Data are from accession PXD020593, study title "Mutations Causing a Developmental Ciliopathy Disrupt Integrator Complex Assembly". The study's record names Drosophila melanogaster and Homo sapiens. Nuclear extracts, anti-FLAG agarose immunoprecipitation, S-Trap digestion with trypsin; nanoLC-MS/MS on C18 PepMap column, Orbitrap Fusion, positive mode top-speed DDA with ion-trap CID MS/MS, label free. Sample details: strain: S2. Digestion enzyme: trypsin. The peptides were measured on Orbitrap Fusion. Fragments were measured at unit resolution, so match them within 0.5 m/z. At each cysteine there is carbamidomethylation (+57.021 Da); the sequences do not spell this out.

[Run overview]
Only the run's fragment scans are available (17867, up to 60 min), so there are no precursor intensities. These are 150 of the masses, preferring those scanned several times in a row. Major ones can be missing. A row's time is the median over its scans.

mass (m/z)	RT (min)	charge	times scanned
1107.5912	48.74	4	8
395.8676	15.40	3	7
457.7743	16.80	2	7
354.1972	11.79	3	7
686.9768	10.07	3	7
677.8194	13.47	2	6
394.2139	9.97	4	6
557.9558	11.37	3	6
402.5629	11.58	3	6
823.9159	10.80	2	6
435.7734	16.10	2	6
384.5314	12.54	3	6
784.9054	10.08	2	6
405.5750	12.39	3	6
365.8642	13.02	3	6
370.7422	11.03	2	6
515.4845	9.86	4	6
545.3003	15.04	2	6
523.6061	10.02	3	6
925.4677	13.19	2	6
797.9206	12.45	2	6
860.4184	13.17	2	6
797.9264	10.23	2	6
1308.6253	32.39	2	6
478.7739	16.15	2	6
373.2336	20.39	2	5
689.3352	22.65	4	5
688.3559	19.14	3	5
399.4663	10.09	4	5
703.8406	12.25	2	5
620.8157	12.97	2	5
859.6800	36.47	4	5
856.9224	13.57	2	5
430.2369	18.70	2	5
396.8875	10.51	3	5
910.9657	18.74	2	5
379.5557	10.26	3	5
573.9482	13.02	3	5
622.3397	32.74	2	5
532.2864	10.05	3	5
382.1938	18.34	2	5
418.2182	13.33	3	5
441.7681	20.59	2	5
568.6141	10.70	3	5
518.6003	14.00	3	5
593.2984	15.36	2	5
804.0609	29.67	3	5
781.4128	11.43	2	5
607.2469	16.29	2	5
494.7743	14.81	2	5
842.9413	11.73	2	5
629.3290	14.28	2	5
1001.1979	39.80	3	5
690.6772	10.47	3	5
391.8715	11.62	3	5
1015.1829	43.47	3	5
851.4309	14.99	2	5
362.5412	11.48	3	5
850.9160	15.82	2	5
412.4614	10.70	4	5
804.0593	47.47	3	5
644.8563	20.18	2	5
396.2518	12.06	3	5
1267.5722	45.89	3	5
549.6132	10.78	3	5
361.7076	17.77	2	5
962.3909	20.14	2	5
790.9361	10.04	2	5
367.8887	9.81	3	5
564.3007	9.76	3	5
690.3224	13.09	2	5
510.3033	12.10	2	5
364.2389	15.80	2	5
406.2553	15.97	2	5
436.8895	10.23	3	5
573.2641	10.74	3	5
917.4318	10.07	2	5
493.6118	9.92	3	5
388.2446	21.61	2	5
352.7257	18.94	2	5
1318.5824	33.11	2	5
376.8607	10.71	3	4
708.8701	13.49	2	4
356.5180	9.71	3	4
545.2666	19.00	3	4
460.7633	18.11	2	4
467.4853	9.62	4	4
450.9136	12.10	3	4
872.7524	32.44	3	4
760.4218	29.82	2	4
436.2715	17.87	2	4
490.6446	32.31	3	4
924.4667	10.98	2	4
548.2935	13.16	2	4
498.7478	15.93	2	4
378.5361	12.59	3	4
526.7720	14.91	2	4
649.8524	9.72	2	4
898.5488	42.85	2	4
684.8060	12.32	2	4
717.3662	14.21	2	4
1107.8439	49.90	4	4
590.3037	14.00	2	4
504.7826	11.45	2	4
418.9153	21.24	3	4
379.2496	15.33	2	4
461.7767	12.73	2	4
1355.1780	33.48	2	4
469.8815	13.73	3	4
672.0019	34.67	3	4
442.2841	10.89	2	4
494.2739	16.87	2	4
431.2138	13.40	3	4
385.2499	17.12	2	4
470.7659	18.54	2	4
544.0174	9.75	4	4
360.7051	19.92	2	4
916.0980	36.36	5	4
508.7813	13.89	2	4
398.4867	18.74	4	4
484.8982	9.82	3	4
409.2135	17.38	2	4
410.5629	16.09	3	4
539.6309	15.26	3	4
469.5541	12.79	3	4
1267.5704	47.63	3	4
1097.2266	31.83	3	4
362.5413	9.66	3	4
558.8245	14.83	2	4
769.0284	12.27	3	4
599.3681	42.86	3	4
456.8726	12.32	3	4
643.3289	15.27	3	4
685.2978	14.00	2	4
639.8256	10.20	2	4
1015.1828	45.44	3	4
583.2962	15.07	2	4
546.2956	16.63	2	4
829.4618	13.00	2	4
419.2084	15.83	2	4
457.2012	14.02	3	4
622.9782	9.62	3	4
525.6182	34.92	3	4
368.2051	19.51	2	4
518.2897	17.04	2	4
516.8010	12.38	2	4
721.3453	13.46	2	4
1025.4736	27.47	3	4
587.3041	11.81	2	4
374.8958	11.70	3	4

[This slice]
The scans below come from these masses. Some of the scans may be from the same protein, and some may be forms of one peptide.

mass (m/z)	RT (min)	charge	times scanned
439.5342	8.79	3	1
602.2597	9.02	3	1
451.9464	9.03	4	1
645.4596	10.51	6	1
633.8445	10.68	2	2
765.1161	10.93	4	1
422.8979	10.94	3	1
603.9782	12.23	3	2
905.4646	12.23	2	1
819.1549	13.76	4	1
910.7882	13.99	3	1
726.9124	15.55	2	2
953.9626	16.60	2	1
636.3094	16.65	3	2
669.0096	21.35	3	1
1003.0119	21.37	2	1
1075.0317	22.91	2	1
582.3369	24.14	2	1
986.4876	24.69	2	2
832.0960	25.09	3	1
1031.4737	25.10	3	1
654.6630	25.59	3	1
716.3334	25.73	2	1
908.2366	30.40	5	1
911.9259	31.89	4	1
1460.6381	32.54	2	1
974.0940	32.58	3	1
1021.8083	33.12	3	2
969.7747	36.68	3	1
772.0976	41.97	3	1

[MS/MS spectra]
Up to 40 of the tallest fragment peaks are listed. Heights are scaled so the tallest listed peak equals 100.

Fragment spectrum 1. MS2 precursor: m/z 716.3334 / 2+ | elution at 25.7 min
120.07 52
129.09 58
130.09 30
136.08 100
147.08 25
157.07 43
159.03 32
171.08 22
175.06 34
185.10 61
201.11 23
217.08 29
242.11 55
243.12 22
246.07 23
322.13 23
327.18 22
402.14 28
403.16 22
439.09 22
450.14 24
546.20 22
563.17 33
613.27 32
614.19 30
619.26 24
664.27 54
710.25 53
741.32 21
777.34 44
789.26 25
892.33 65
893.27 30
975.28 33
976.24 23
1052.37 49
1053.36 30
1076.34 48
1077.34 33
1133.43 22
Peaks accounted for: 136.08 (immonium Y); 892.33 (y7); 664.27 (y5); 120.07 (immonium F); 1052.37 (y8); 777.34 (y6); 157.07 (y1-H2O); 175.06 (y1); 563.17 (y4); 893.27 (y7 isotope); 1053.36 (y8 isotope); 217.08 (b2); 450.14 (y3); 322.13 (y2); 546.20 (y4-NH3)
Suggested sequence: TDYCDLTLQFR
Confidence in the match: almost certain, 99%
Source protein: Centrosome-associated zinc finger protein Cp190 (Cp190, Q24478)

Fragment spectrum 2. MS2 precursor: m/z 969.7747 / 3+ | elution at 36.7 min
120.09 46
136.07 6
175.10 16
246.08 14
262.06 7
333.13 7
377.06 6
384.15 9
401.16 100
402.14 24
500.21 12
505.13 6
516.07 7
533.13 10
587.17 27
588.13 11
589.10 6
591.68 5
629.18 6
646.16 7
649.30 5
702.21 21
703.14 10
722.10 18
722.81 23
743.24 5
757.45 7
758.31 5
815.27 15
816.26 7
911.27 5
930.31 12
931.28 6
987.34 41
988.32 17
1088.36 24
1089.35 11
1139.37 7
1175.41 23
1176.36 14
Peaks accounted for: 401.16 (y3); 120.09 (immonium F); 987.34 (y9); 587.17 (y5); 402.14 (y3 isotope); 1088.36 (y10); 1175.41 (y11); 702.21 (y6); 722.10 (b12²⁺); 988.32 (y9 isotope); 175.10 (y1); 815.27 (y7); 246.08 (b2); 1176.36 (y11 isotope); 930.31 (y8); 500.21 (y4); 588.13 (y5 isotope); 1089.35 (y10 isotope); 703.14 (y6 isotope); 533.13 (b5); 384.15 (y3-NH3); 646.16 (b6); 516.07 (b5-NH3); 816.26 (y7 isotope); 136.07 (immonium Y); 629.18 (b6-NH3); 931.28 (y8 isotope); 377.06 (b3); 505.13 (a5); 591.68 (b10²⁺); 743.24 (b7-NH3)
Suggested sequence: MNMGVLNCYVNFAAFSTGDLDSVPER
Confidence in the match: almost certain, 99%
Source protein: FI01414p (Mtr3, Q9VW53)

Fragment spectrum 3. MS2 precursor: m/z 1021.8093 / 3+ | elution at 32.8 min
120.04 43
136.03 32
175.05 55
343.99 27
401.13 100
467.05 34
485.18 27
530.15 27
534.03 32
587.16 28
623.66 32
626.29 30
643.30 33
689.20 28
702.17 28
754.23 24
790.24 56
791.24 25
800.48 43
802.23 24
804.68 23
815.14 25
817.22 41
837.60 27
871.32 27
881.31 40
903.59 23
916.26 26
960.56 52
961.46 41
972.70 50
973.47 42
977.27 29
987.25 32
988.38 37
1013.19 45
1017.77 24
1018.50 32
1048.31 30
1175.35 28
Compared with scan 2, this peptide measures about 156.10 Da heavier. Recurring here: scan 2's y1, y3, y5, y6, y7, y9 and y11. Moved by the same mass, divided by the ion's charge: that scan's b5 to 689.20 (b6 here), b6 to 802.23 (b7 here), b12²⁺ to 800.48 (b13²⁺ here).
Peaks accounted for: 401.13 (y3); 175.05 (y1); 800.48 (b13²⁺); 120.04 (immonium F); 988.38 (b17²⁺); 987.25 (y9); 136.03 (immonium Y); 702.17 (y6); 689.20 (b6); 1175.35 (y11); 587.16 (y5); 871.32 (b15²⁺); 916.26 (b8); 815.14 (y7); 802.23 (b7)
Suggested sequence: RMNMGVLNCYVNFAAFSTGDLDSVPER
Confidence in the match: almost certain, 99%
Source protein: FI01414p (Mtr3, Q9VW53)

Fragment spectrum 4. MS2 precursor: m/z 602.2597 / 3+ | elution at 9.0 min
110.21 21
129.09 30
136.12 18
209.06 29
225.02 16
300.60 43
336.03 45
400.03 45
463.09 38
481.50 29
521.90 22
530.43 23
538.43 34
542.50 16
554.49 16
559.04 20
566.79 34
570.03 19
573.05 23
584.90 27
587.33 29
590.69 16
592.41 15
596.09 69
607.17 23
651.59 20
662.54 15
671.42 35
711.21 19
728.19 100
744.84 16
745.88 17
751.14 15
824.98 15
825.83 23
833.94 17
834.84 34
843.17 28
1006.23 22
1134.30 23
Peaks accounted for: 728.19 (y6); 596.09 (parent-H2O³⁺); 336.03 (b6²⁺); 400.03 (b7²⁺); 300.60 (b5²⁺); 463.09 (b4); 671.42 (y11²⁺); 834.84 (y14²⁺); 481.50 (b8²⁺); 843.17 (y7); 1134.30 (y9); 1006.23 (y8); 711.21 (y6-NH3); 225.02 (b2); 751.14 (b13²⁺)
Suggested sequence: HSTHHAQYDSSSYER
Confidence in the match: almost certain, 99%
Source protein: QKR58E-1 (qkr58E-1, O44435)

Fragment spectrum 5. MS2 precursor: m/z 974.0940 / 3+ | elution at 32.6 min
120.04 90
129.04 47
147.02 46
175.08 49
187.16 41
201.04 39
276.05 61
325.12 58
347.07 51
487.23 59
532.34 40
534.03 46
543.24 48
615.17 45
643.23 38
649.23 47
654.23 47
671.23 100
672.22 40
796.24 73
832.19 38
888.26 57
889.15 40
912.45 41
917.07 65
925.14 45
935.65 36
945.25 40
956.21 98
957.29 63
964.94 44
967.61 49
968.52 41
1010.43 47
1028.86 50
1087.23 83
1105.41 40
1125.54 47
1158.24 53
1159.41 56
Peaks accounted for: 671.23 (b6); 956.21 (y8); 120.04 (immonium F); 1087.23 (y9); 796.24 (y7); 957.29 (y8 isotope); 276.05 (b2); 1158.24 (y10); 347.07 (b3); 175.08 (y1); 543.24 (b5); 649.23 (y6); 1125.54 (y21²⁺); 534.03 (y5); 912.45 (b9); 672.22 (b6 isotope)
Suggested sequence: FQAPVQPGSMDSEAGIFAMCFDQSGSR
Confidence in the match: highly likely, 90%
Source protein: Pleiotropic regulator 1 (Tango4, Q9VYQ9)

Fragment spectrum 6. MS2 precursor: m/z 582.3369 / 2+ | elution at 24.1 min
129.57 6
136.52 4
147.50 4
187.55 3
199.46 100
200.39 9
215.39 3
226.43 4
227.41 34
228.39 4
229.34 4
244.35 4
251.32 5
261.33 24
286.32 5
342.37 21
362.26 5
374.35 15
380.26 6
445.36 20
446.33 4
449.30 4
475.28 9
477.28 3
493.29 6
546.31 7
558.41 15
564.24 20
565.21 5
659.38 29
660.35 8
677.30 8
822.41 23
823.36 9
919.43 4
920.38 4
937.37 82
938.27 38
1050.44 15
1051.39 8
Peaks accounted for: 199.46 (a2); 937.37 (y8); 938.27 (y8 isotope); 227.41 (b2); 659.38 (y6); 261.33 (y2); 822.41 (y7); 342.37 (b3); 445.36 (y4); 374.35 (y3); 558.41 (y5); 1050.44 (y9); 823.36 (y7 isotope); 660.35 (y6 isotope); 1051.39 (y9 isotope); 919.43 (y8-H2O); 446.33 (y4 isotope); 477.28 (a4)
Suggested sequence: LLDYTLAINK
Confidence in the match: almost certain, 99%
Source protein: FI01414p (Mtr3, Q9VW53)

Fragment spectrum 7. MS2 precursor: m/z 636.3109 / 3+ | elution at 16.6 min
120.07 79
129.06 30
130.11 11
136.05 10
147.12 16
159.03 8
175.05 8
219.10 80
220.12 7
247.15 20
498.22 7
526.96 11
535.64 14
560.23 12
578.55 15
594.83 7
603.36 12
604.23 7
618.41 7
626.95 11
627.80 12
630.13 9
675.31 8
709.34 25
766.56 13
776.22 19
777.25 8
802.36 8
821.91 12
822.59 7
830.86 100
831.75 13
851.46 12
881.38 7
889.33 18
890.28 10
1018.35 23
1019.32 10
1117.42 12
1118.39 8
Peaks accounted for: 830.86 (y15²⁺); 219.10 (a2); 120.07 (immonium F); 129.06 (y1-H2O); 709.34 (y12²⁺); 1018.35 (b10 or y8); 247.15 (b2); 776.22 (y6); 889.33 (y7 or b9); 147.12 (y1); 1117.42 (y9); 560.23 (y4); 821.91 (y15-H2O²⁺); 675.31 (y5); 802.36 (y14²⁺); 1118.39 (y9 isotope); 777.25 (y6 isotope); 881.38 (b16²⁺)
Suggested sequence: FVGADGNEVELTDEQRK
Confidence in the match: almost certain, 99%
Source protein: Centrosome-associated zinc finger protein Cp190 (Cp190, Q24478)

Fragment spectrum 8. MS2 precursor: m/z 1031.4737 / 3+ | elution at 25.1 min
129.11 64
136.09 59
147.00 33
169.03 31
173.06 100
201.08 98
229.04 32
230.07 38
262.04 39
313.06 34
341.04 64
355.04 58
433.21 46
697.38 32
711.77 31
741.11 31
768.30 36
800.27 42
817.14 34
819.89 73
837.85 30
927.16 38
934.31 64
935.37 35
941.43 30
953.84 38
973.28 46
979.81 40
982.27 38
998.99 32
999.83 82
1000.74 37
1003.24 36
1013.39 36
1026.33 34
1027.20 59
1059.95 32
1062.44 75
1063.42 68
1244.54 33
Peaks accounted for: 173.06 (a2); 201.08 (b2); 999.83 (y19²⁺); 1062.44 (y11); 934.31 (y9); 129.11 (y1-H2O); 136.09 (immonium Y); 433.21 (y4); 935.37 (y9 isotope); 817.14 (b8); 147.00 (y1)
Suggested sequence: SLAGTEEEYDDSQIYSELGAADSVESAKK
Confidence in the match: highly likely, 90%
Source protein: Centrosome-associated zinc finger protein Cp190 (Cp190, Q24478)

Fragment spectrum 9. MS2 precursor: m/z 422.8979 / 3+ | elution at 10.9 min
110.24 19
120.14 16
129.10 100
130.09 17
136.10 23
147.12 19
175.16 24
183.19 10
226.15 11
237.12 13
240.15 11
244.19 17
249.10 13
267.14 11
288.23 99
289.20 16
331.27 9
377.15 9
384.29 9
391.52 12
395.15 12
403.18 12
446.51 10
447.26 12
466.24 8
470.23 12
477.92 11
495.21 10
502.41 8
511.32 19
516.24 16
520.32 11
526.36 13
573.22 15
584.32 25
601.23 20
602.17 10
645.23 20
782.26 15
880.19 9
Peaks accounted for: 288.23 (y2); 584.32 (y9²⁺); 175.16 (y1); 645.23 (y5); 110.24 (immonium H); 516.24 (y4); 782.26 (y6); 391.52 (y6²⁺); 403.18 (y3); 520.32 (y8²⁺)
Suggested sequence: VKEQHELDLR
Confidence in the match: almost certain, 99%
Source protein: FI01414p (Mtr3, Q9VW53)

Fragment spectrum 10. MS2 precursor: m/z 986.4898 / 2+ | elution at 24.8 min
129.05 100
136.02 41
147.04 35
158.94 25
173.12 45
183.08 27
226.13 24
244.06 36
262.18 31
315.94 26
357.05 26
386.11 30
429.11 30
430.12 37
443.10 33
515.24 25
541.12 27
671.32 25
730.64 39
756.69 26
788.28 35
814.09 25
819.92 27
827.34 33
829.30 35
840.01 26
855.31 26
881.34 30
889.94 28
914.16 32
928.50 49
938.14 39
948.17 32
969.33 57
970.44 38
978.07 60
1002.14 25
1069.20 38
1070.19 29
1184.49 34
Peaks accounted for: 129.05 (y1-H2O); 970.44 (y10); 430.12 (b4); 788.28 (b7); 147.04 (y1); 829.30 (y16²⁺); 1184.49 (y12); 443.10 (y5); 386.11 (y4); 855.31 (y9); 158.94 (a2); 671.32 (b6-H2O)
Suggested sequence: DAKDCVVDVDLGLEGPAAK
Confidence in the match: almost certain, 98%
Source protein: GH01794p (Rcd5, Q9VZJ3)

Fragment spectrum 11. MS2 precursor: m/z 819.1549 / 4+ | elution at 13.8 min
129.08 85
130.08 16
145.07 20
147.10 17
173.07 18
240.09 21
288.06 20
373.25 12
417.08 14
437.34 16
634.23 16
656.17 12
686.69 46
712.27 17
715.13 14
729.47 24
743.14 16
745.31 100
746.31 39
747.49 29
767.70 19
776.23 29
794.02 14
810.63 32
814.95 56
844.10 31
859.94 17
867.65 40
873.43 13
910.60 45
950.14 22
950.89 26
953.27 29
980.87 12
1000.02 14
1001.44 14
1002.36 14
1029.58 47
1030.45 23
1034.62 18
Peaks accounted for: 745.31 (y7 or b7); 129.08 (y1-H2O); 814.95 (parent-H2O⁴⁺); 1029.58 (y19²⁺); 686.69 (y19³⁺); 910.60 (y25³⁺); 867.65 (y24³⁺); 810.63 (y22³⁺); 844.10 (y23³⁺ or b23³⁺); 953.27 (y26³⁺); 950.89 (b17²⁺); 729.47 (y20³⁺); 288.06 (b3); 145.07 (a2); 767.70 (y21³⁺); 1034.62 (y28³⁺); 173.07 (b2); 859.94 (y16²⁺); 147.10 (y1); 634.23 (b17³⁺); 437.34 (y8²⁺); 417.08 (b4); 1000.02 (b18²⁺); 873.43 (y8); 373.25 (b7²⁺ or y7²⁺); 656.17 (b6-H2O); 980.87 (y18²⁺)
Suggested sequence: TADEKEAVEDKPNQTQDVTTAEKPTLESAK
Confidence in the match: almost certain, 99%
Source protein: Centrosome-associated zinc finger protein Cp190 (Cp190, Q24478)

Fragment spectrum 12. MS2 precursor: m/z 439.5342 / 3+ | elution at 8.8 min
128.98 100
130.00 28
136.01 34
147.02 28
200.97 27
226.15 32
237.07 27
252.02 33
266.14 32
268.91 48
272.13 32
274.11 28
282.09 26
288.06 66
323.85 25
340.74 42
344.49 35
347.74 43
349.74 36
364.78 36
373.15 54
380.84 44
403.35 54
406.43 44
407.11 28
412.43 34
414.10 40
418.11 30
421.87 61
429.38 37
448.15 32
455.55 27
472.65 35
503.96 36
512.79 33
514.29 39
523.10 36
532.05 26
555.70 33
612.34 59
Peaks accounted for: -
Suggested sequence: no confident match

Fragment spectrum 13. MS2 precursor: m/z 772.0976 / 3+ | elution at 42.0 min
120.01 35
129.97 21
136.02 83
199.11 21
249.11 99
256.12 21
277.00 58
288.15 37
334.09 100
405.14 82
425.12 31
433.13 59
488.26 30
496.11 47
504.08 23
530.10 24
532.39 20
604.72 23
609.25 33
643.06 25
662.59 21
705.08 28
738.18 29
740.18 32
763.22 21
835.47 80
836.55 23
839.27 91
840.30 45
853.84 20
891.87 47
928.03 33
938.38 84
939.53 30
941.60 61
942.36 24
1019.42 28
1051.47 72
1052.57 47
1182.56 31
Peaks accounted for: 334.09 (b3); 249.11 (a2); 839.27 (y7); 938.38 (y8); 136.02 (immonium Y); 835.47 (y15²⁺); 1051.47 (y9); 941.60 (y17²⁺); 433.13 (b4); 277.00 (b2); 496.11 (y4); 1052.57 (y9 isotope); 891.87 (y16²⁺); 840.30 (y7 isotope); 288.15 (y2); 609.25 (y5); 1182.56 (y10); 425.12 (y3); 939.53 (y8 isotope); 738.18 (b14²⁺ or y6); 1019.42 (b10 or y19²⁺); 853.84 (b16²⁺)
Suggested sequence: LYGVVLATDSLMLVTELAHLR
Confidence in the match: almost certain, 99%
Source protein: Activated Cdc42 kinase-like (Ack-like, Q9I7F7)

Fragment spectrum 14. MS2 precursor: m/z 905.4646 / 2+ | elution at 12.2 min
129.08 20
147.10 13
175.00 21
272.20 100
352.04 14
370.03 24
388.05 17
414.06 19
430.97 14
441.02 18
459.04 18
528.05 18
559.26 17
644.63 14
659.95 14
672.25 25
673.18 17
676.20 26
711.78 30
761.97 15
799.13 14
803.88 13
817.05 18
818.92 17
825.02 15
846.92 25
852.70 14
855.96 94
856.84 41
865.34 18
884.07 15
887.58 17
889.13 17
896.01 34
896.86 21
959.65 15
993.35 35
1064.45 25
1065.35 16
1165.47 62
Peaks accounted for: 1165.47 (y10); 993.35 (y8); 896.01 (parent-H2O²⁺); 711.78 (y13²⁺); 676.20 (y12²⁺); 1064.45 (y9); 672.25 (y5); 370.03 (b5-H2O); 175.00 (b2 or y1); 414.06 (y3-NH3); 528.05 (b7-H2O); 459.04 (b6); 441.02 (b6-H2O); 559.26 (y4); 388.05 (b5); 1065.35 (y9 isotope); 430.97 (y3 or a6); 147.10 (a2)
Suggested sequence: SSAAAASVTASPHLQQQR
Confidence in the match: almost certain, 99%
Source protein: Non-specific lethal 1, isoform E (nsl1, E1JIM0)

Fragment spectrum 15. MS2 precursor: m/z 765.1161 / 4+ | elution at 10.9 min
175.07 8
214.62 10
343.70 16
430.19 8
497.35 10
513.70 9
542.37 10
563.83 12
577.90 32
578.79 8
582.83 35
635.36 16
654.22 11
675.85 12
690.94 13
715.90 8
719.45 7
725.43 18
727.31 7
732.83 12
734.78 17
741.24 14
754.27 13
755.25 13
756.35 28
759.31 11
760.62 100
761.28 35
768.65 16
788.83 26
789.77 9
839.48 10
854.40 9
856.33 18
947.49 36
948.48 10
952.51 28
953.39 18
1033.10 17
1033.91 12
Peaks accounted for: 760.62 (parent-H2O⁴⁺); 947.49 (b18²⁺); 582.83 (y12²⁺); 577.90 (b11²⁺); 952.51 (y19²⁺); 788.83 (y16²⁺); 856.33 (y8); 1033.10 (b21²⁺); 734.78 (b22³⁺); 343.70 (b5²⁺); 635.36 (y19³⁺); 768.65 (b23³⁺); 690.94 (b13²⁺); 675.85 (y14²⁺); 759.31 (y24³⁺); 654.22 (y6); 839.48 (y17²⁺ or y8-NH3); 214.62 (b3²⁺); 497.35 (y9²⁺); 542.37 (b10²⁺); 854.40 (b7 or b16²⁺); 513.70 (b9²⁺); 175.07 (y1); 430.19 (y4)
Suggested sequence: RRDEEPAATGAPETPEADGGGHTTSHAALR
Confidence in the match: almost certain, 99%
Source protein: QKR58E-1 (qkr58E-1, O44435)

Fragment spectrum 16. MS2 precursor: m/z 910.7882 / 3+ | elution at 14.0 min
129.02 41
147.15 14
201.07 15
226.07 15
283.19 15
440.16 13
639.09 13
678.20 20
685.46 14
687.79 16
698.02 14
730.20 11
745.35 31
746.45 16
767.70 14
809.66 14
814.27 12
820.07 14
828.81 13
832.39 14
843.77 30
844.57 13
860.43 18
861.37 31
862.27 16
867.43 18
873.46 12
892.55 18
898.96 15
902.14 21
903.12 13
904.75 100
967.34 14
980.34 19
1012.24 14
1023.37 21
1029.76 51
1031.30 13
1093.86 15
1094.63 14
Peaks accounted for: 904.75 (parent-H2O³⁺); 1029.76 (y19²⁺); 129.02 (y1-H2O); 745.35 (y7 or y14²⁺); 843.77 (y23³⁺); 678.20 (b12²⁺); 860.43 (y16²⁺); 687.79 (y13²⁺); 201.07 (b2); 1093.86 (y20²⁺); 809.66 (y15²⁺); 820.07 (b15-H2O²⁺); 147.15 (y1); 828.81 (b15²⁺); 873.46 (y8)
Suggested sequence: EAVEDKPNQTQDVTTAEKPTLESAK with an M+1 precursor
Confidence in the match: highly likely, 90%
Source protein: Centrosome-associated zinc finger protein Cp190 (Cp190, Q24478)

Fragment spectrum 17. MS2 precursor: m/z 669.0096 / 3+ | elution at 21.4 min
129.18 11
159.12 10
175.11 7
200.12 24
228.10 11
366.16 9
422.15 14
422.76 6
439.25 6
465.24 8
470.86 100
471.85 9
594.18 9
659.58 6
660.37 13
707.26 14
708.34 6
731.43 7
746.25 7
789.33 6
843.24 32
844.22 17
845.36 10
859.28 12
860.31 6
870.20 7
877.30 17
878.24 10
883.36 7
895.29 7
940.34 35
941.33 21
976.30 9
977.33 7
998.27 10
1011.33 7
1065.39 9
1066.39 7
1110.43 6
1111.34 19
Peaks accounted for: 470.86 (y8²⁺); 940.34 (y8); 843.24 (y7); 941.33 (y8 isotope); 877.30 (b8-H2O); 844.22 (y7 isotope); 707.26 (b6); 422.15 (y7²⁺); 878.24 (b8-H2O isotope); 366.16 (b3); 594.18 (b5); 1065.39 (b10); 465.24 (b4); 175.11 (y1); 746.25 (y6); 895.29 (b8); 1066.39 (b10 isotope); 1011.33 (y9); 708.34 (b6 isotope); 1110.43 (y10)
Suggested sequence: DLHVEISTVAPPAEAYHR
Confidence in the match: almost certain, 99%
Source protein: QKR58E-1 (qkr58E-1, O44435)

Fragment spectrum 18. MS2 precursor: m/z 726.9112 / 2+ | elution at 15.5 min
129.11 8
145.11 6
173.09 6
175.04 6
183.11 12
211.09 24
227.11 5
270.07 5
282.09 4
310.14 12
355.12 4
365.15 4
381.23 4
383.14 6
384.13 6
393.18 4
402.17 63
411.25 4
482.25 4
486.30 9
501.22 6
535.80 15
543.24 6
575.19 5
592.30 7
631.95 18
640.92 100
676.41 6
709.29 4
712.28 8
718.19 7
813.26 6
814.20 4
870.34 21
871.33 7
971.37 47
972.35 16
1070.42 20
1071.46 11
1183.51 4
Peaks accounted for: 640.92 (y12²⁺); 971.37 (y9); 870.34 (y8); 1070.42 (y10); 631.95 (y12-H2O²⁺); 972.35 (y9 isotope); 535.80 (y10²⁺); 1071.46 (y10 isotope); 486.30 (y9²⁺); 712.28 (y6); 592.30 (y11²⁺); 871.33 (y8 isotope); 383.14 (b4); 813.26 (y7); 145.11 (a2); 175.04 (y1); 676.41 (y13²⁺); 173.09 (b2); 270.07 (b3); 575.19 (y5); 355.12 (a4); 482.25 (b5); 814.20 (y7 isotope); 365.15 (b4-H2O); 1183.51 (y11)
Suggested sequence: TAPLVTGTHTSLVR
Confidence in the match: almost certain, 99%
Source protein: Pleiotropic regulator 1 (Tango4, Q9VYQ9)

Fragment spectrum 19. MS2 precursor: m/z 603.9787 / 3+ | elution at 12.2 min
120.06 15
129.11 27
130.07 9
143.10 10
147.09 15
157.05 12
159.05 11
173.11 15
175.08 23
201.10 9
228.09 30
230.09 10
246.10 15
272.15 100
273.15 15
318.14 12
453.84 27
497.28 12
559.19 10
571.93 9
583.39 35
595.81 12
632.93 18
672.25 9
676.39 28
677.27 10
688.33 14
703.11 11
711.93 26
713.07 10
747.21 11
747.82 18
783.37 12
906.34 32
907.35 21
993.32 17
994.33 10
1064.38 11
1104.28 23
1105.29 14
Same neutral mass as scan 14, in a different charge state and at about the same time. Shared peaks include that scan's y4, y5, y9, y12²⁺ and y13²⁺.
Peaks accounted for: 583.39 (y10²⁺); 906.34 (y7); 228.09 (b3-H2O); 676.39 (y12²⁺); 453.84 (y7²⁺); 711.93 (y13²⁺); 175.08 (y1 or b2); 907.35 (y7 isotope); 747.82 (y14²⁺); 632.93 (y11²⁺); 246.10 (b3); 147.09 (a2); 497.28 (y8²⁺); 157.05 (b2-H2O or y1-H2O); 783.37 (y15²⁺); 1064.38 (y9); 159.05 (b4²⁺); 230.09 (b6²⁺); 559.19 (y4); 672.25 (y5)
Suggested sequence: SSAAAASVTASPHLQQQR
Confidence in the match: almost certain, 99%
Source protein: Non-specific lethal 1, isoform E (nsl1, E1JIM0)

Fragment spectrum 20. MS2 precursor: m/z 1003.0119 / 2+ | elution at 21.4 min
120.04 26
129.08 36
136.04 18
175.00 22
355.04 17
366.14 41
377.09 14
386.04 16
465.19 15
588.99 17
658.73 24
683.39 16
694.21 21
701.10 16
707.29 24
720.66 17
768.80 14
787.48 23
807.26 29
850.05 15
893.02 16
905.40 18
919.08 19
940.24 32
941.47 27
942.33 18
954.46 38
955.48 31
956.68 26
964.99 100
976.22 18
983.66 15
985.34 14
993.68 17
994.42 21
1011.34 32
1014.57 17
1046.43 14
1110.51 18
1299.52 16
The same neutral mass as scan 17, in a different charge state and at about the same time. Recurring here: scan 17's b3, b4, b6, y1, y8, y9 and y10.
Peaks accounted for: 366.14 (b3); 1011.34 (y9); 940.24 (y8); 707.29 (b6); 175.00 (y1); 136.04 (immonium Y); 1110.51 (y10); 465.19 (b4)
Suggested sequence: DLHVEISTVAPPAEAYHR
Confidence in the match: highly likely, 90%
Source protein: QKR58E-1 (qkr58E-1, O44435)

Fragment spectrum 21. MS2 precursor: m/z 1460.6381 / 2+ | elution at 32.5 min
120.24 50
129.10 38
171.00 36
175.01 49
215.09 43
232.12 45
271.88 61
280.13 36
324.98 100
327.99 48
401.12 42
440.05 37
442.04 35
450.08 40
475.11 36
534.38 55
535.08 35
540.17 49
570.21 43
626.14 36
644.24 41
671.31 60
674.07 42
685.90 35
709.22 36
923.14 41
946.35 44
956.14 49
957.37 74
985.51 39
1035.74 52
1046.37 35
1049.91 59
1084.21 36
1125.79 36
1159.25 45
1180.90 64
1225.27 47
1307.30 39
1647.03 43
The same neutral mass as scan 5, at another charge and at about the same time. Shared peaks include scan 5's b6, y1, y5, y8 and y21²⁺.
Peaks accounted for: 671.31 (b6); 534.38 (y5); 956.14 (y8); 175.01 (y1); 1125.79 (y21²⁺)
Suggested sequence: FQAPVQPGSMDSEAGIFAMCFDQSGSR
Confidence in the match: about even, 60%
Next best: none of these [about even, 40%]
Source protein: Pleiotropic regulator 1 (Tango4, Q9VYQ9), if the peptide is right

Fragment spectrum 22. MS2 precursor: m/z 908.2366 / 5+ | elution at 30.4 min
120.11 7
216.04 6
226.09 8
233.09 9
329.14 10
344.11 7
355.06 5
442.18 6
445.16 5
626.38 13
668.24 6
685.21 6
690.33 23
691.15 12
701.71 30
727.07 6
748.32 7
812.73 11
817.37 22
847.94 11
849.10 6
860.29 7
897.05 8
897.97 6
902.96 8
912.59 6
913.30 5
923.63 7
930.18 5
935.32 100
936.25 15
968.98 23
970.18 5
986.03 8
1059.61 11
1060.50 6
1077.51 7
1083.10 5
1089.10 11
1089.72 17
Peaks accounted for: 935.32 (y24³⁺); 968.98 (y25³⁺); 690.33 (y12²⁺); 817.37 (y21³⁺ or b15²⁺); 626.38 (y11²⁺); 847.94 (y15²⁺); 1059.61 (y18²⁺); 329.14 (b3); 902.96 (y23³⁺); 986.03 (y17²⁺); 120.11 (immonium F); 860.29 (y22³⁺); 912.59 (y16²⁺); 216.04 (b2); 442.18 (b4)
Suggested sequence: NTLLDGASIEEEPYTTPQESEDFFESLDKPSREPTQLAPR
Confidence in the match: highly likely, 90%
Source protein: FI01414p (Mtr3, Q9VW53)

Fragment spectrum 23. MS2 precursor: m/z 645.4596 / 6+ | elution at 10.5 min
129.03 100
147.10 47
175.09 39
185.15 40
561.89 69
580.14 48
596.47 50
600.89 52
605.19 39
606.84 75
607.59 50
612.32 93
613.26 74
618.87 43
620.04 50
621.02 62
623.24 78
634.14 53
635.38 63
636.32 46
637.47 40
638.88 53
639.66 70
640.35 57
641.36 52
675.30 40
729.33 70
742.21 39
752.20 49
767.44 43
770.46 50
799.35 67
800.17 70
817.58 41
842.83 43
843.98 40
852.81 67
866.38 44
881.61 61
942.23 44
Peaks accounted for: 852.81 (y23³⁺); 770.46 (y21³⁺); 147.10 (y1)
Suggested sequence: ESFHANNAALVASCSSSSNNHSHEEHVATNHASHVK
Confidence in the match: highly likely, 90%
Source protein: non-specific serine/threonine protein kinase (GckIII, Q8IGS1)

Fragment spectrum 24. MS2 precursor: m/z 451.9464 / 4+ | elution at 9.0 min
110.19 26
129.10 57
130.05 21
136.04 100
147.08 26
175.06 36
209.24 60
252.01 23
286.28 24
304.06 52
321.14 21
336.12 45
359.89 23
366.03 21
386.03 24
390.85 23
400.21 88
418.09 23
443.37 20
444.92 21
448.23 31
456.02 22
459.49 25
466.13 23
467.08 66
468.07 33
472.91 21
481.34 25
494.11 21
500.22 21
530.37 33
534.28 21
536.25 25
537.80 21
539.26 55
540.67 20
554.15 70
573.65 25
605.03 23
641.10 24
Peaks accounted for: 136.04 (immonium Y); 400.21 (b7²⁺); 554.15 (y4); 467.08 (y3); 539.26 (b9²⁺); 304.06 (y2); 336.12 (b6²⁺); 175.06 (y1); 448.23 (y11³⁺); 573.65 (b10-H2O²⁺); 641.10 (y5); 418.09 (b11³⁺); 321.14 (y5²⁺)
Suggested sequence: HSTHHAQYDSSSYER
Confidence in the match: almost certain, 99%
Source protein: QKR58E-1 (qkr58E-1, O44435)

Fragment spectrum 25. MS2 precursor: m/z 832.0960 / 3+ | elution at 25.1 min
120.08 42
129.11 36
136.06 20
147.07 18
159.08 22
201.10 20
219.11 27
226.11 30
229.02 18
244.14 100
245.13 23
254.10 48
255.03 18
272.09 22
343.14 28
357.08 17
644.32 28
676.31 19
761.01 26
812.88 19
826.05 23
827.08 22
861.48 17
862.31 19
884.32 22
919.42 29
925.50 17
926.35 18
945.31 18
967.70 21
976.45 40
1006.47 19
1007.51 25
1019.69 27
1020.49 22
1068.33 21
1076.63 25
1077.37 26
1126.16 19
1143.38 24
Peaks accounted for: 244.14 (y2); 254.10 (b3-H2O); 976.45 (y19²⁺); 129.11 (y1-H2O); 226.11 (y2-H2O); 919.42 (y18²⁺); 343.14 (b4); 1019.69 (y20²⁺); 1076.63 (y21²⁺); 272.09 (b3); 159.08 (b2); 1006.47 (y9); 1126.16 (b23²⁺); 147.07 (y1); 357.08 (y3)
Suggested sequence: ASLANSNADMSANGAIASHLQLIPK
Confidence in the match: highly likely, 90%
Source protein: Pleiotropic regulator 1 (Tango4, Q9VYQ9)

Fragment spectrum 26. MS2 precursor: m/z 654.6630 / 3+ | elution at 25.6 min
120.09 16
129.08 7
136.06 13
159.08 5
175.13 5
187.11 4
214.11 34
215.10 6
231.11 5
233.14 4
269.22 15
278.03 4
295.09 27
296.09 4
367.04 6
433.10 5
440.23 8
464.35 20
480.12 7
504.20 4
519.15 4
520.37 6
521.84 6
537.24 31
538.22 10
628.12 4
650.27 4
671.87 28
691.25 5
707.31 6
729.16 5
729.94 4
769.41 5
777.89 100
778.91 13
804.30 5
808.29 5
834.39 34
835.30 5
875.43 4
Peaks accounted for: 777.89 (y13²⁺); 834.39 (y14²⁺); 671.87 (y11²⁺); 295.09 (b2); 464.35 (y7²⁺); 120.09 (immonium F); 521.84 (y8²⁺); 175.13 (y1); 691.25 (b6)
Suggested sequence: FM(ox)IPDANDDIRLEQLR
Confidence in the match: almost certain, 99%
Source protein: QKR58E-1 (qkr58E-1, O44435)

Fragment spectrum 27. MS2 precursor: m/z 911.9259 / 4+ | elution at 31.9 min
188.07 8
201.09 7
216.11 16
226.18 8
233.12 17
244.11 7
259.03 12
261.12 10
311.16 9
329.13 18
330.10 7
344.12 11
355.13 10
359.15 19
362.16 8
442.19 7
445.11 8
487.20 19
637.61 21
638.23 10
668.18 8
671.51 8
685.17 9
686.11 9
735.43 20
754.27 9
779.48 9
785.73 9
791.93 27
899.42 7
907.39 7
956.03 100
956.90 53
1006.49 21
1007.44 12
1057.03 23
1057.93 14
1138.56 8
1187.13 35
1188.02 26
Compared with scan 22, the neutral mass is about 892.47 Da lighter. Shared peaks include that scan's b2, b3 and b4. Moved by the same mass, divided by the ion's charge: that scan's y24³⁺ to 637.61 (y16³⁺ here).
Peaks accounted for: 956.03 (y16²⁺); 1187.13 (y20²⁺); 791.93 (y20³⁺); 1057.03 (y18²⁺); 637.61 (y16³⁺); 1006.49 (y17²⁺); 735.43 (y12²⁺); 487.20 (y4); 359.15 (y3); 329.13 (b3); 216.11 (b2); 685.17 (b7); 754.27 (b8-H2O); 311.16 (b3-H2O); 188.07 (a2); 668.18 (b7-NH3); 1138.56 (y19²⁺); 442.19 (b4)
Suggested sequence: NTLLDGASIEEEPYTTPQESEDFFESLDKPSR
Confidence in the match: highly likely, 90%
Source protein: FI01414p (Mtr3, Q9VW53)

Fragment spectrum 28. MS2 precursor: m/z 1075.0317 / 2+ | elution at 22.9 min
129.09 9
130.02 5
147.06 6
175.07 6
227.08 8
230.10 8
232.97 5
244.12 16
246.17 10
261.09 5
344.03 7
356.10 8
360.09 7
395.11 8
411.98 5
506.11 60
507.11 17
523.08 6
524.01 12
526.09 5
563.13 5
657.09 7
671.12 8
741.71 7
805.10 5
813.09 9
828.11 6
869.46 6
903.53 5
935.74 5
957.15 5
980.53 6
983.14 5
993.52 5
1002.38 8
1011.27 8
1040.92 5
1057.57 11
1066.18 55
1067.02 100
Peaks accounted for: 506.11 (y4); 1066.18 (parent-H2O²⁺); 507.11 (y4 isotope); 524.01 (b5-NH3); 246.17 (y2); 129.09 (y1-H2O); 1011.27 (y17²⁺); 671.12 (b6-NH3); 395.11 (b4-NH3); 523.08 (b5-H2O); 869.46 (y14²⁺); 147.06 (y1); 411.98 (b4); 805.10 (y13²⁺)
Suggested sequence: QGPEEFIQSNIREDPYVK
Confidence in the match: highly likely, 90%
Source protein: FI01414p (Mtr3, Q9VW53)

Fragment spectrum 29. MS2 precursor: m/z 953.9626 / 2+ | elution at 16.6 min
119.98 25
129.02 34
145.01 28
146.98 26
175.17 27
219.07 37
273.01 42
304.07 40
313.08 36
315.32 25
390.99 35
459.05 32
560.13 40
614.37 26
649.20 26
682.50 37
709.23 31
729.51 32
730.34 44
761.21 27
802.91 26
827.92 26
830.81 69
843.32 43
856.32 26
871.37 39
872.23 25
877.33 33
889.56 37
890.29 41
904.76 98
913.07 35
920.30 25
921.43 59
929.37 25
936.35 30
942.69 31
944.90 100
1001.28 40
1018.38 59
Same neutral mass as scan 7, in a different charge state and at about the same time. The peaks in common include scan 7's y1, y4, y12²⁺ and y15²⁺.
Peaks accounted for: 944.90 (parent-H2O²⁺); 830.81 (y15²⁺); 1018.38 (y8 or b10); 560.13 (y4); 304.07 (b3); 219.07 (a2); 889.56 (y7); 129.02 (y1-H2O); 709.23 (y12²⁺); 146.98 (y1)
Suggested sequence: FVGADGNEVELTDEQRK
Confidence in the match: highly likely, 90%
Source protein: Centrosome-associated zinc finger protein Cp190 (Cp190, Q24478)

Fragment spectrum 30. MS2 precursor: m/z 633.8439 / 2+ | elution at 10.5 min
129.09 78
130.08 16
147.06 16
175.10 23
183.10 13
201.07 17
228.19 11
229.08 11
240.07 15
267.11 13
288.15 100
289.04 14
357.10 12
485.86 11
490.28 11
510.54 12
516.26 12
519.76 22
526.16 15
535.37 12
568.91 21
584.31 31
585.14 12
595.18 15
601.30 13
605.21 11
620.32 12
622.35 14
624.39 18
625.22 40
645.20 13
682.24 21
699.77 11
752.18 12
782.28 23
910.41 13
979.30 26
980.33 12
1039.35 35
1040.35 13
The same neutral mass as scan 9, in a different charge state and at about the same time. Recurring here: that scan's y1, y2, y4, y5, y6 and y9²⁺.
Peaks accounted for: 288.15 (y2); 1039.35 (y8); 584.31 (y9²⁺); 979.30 (b8); 175.10 (y1); 782.28 (y6); 622.35 (b5); 1040.35 (y8 isotope); 645.20 (y5); 910.41 (y7); 980.33 (b8 isotope); 516.26 (y4); 357.10 (b3); 228.19 (b2); 605.21 (b5-NH3); 490.28 (b8²⁺)
Suggested sequence: VKEQHELDLR
Confidence in the match: almost certain, 99%
Source protein: FI01414p (Mtr3, Q9VW53)

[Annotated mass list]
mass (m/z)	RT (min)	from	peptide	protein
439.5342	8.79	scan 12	unknown	-
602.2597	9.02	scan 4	HSTHHAQYDSSSYER	qkr58E-1
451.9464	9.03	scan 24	HSTHHAQYDSSSYER	qkr58E-1
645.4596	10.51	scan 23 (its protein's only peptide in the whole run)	ESFHANNAALVASCSSSSNNHSHEEHVATNHASHVK	GckIII (rests on one peptide)
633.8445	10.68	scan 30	VKEQHELDLR	Mtr3
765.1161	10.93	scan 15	RRDEEPAATGAPETPEADGGGHTTSHAALR	qkr58E-1
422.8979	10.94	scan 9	VKEQHELDLR	Mtr3
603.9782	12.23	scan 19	SSAAAASVTASPHLQQQR	nsl1
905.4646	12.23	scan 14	SSAAAASVTASPHLQQQR	nsl1
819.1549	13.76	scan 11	TADEKEAVEDKPNQTQDVTTAEKPTLESAK	Cp190
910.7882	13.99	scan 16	EAVEDKPNQTQDVTTAEKPTLESAK with an M+1 precursor	Cp190
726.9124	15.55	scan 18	TAPLVTGTHTSLVR	Tango4
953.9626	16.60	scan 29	FVGADGNEVELTDEQRK	Cp190
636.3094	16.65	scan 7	FVGADGNEVELTDEQRK	Cp190
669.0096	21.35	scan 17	DLHVEISTVAPPAEAYHR	qkr58E-1
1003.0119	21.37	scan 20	DLHVEISTVAPPAEAYHR	qkr58E-1
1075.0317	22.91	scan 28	QGPEEFIQSNIREDPYVK	Mtr3
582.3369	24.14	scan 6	LLDYTLAINK	Mtr3
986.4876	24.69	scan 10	DAKDCVVDVDLGLEGPAAK	Rcd5
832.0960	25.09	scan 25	ASLANSNADMSANGAIASHLQLIPK	Tango4
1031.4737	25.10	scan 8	SLAGTEEEYDDSQIYSELGAADSVESAKK	Cp190
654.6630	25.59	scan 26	FM(ox)IPDANDDIRLEQLR	qkr58E-1
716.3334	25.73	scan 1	TDYCDLTLQFR	Cp190
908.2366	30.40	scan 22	NTLLDGASIEEEPYTTPQESEDFFESLDKPSREPTQLAPR	Mtr3
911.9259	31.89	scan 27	NTLLDGASIEEEPYTTPQESEDFFESLDKPSR	Mtr3
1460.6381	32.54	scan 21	FQAPVQPGSMDSEAGIFAMCFDQSGSR (uncertain)	Tango4, if the peptide is right
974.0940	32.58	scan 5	FQAPVQPGSMDSEAGIFAMCFDQSGSR	Tango4
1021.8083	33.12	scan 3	RMNMGVLNCYVNFAAFSTGDLDSVPER	Mtr3
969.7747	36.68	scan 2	MNMGVLNCYVNFAAFSTGDLDSVPER	Mtr3
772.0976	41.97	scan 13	LYGVVLATDSLMLVTELAHLR	Ack-like

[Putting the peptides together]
- Scans 1, 7, 8, 11, 16 and 29: 5 peptides of Centrosome-associated zinc finger protein Cp190 (Cp190, Q24478). These scans cover residues 27-37, 669-685, 723-751 and 1024-1053 of its 1096 residues.
- Scans 2, 3, 6, 9, 22, 27, 28 and 30: 7 peptides of FI01414p (Mtr3, Q9VW53). These scans cover residues 9-48, 90-116, 253-262, 276-285 and 307-324 of its 326 residues.
- Scans 4, 15, 17, 20, 24 and 26: 4 peptides of QKR58E-1 (qkr58E-1, O44435). These scans cover residues 20-49, 183-200, 211-226 and 314-328 of its 396 residues.
- Scans 5, 18 and 25: 3 peptides of Pleiotropic regulator 1 (Tango4, Q9VYQ9). These scans cover residues 110-148 and 418-444 of its 482 residues. Scan 21 may belong here too.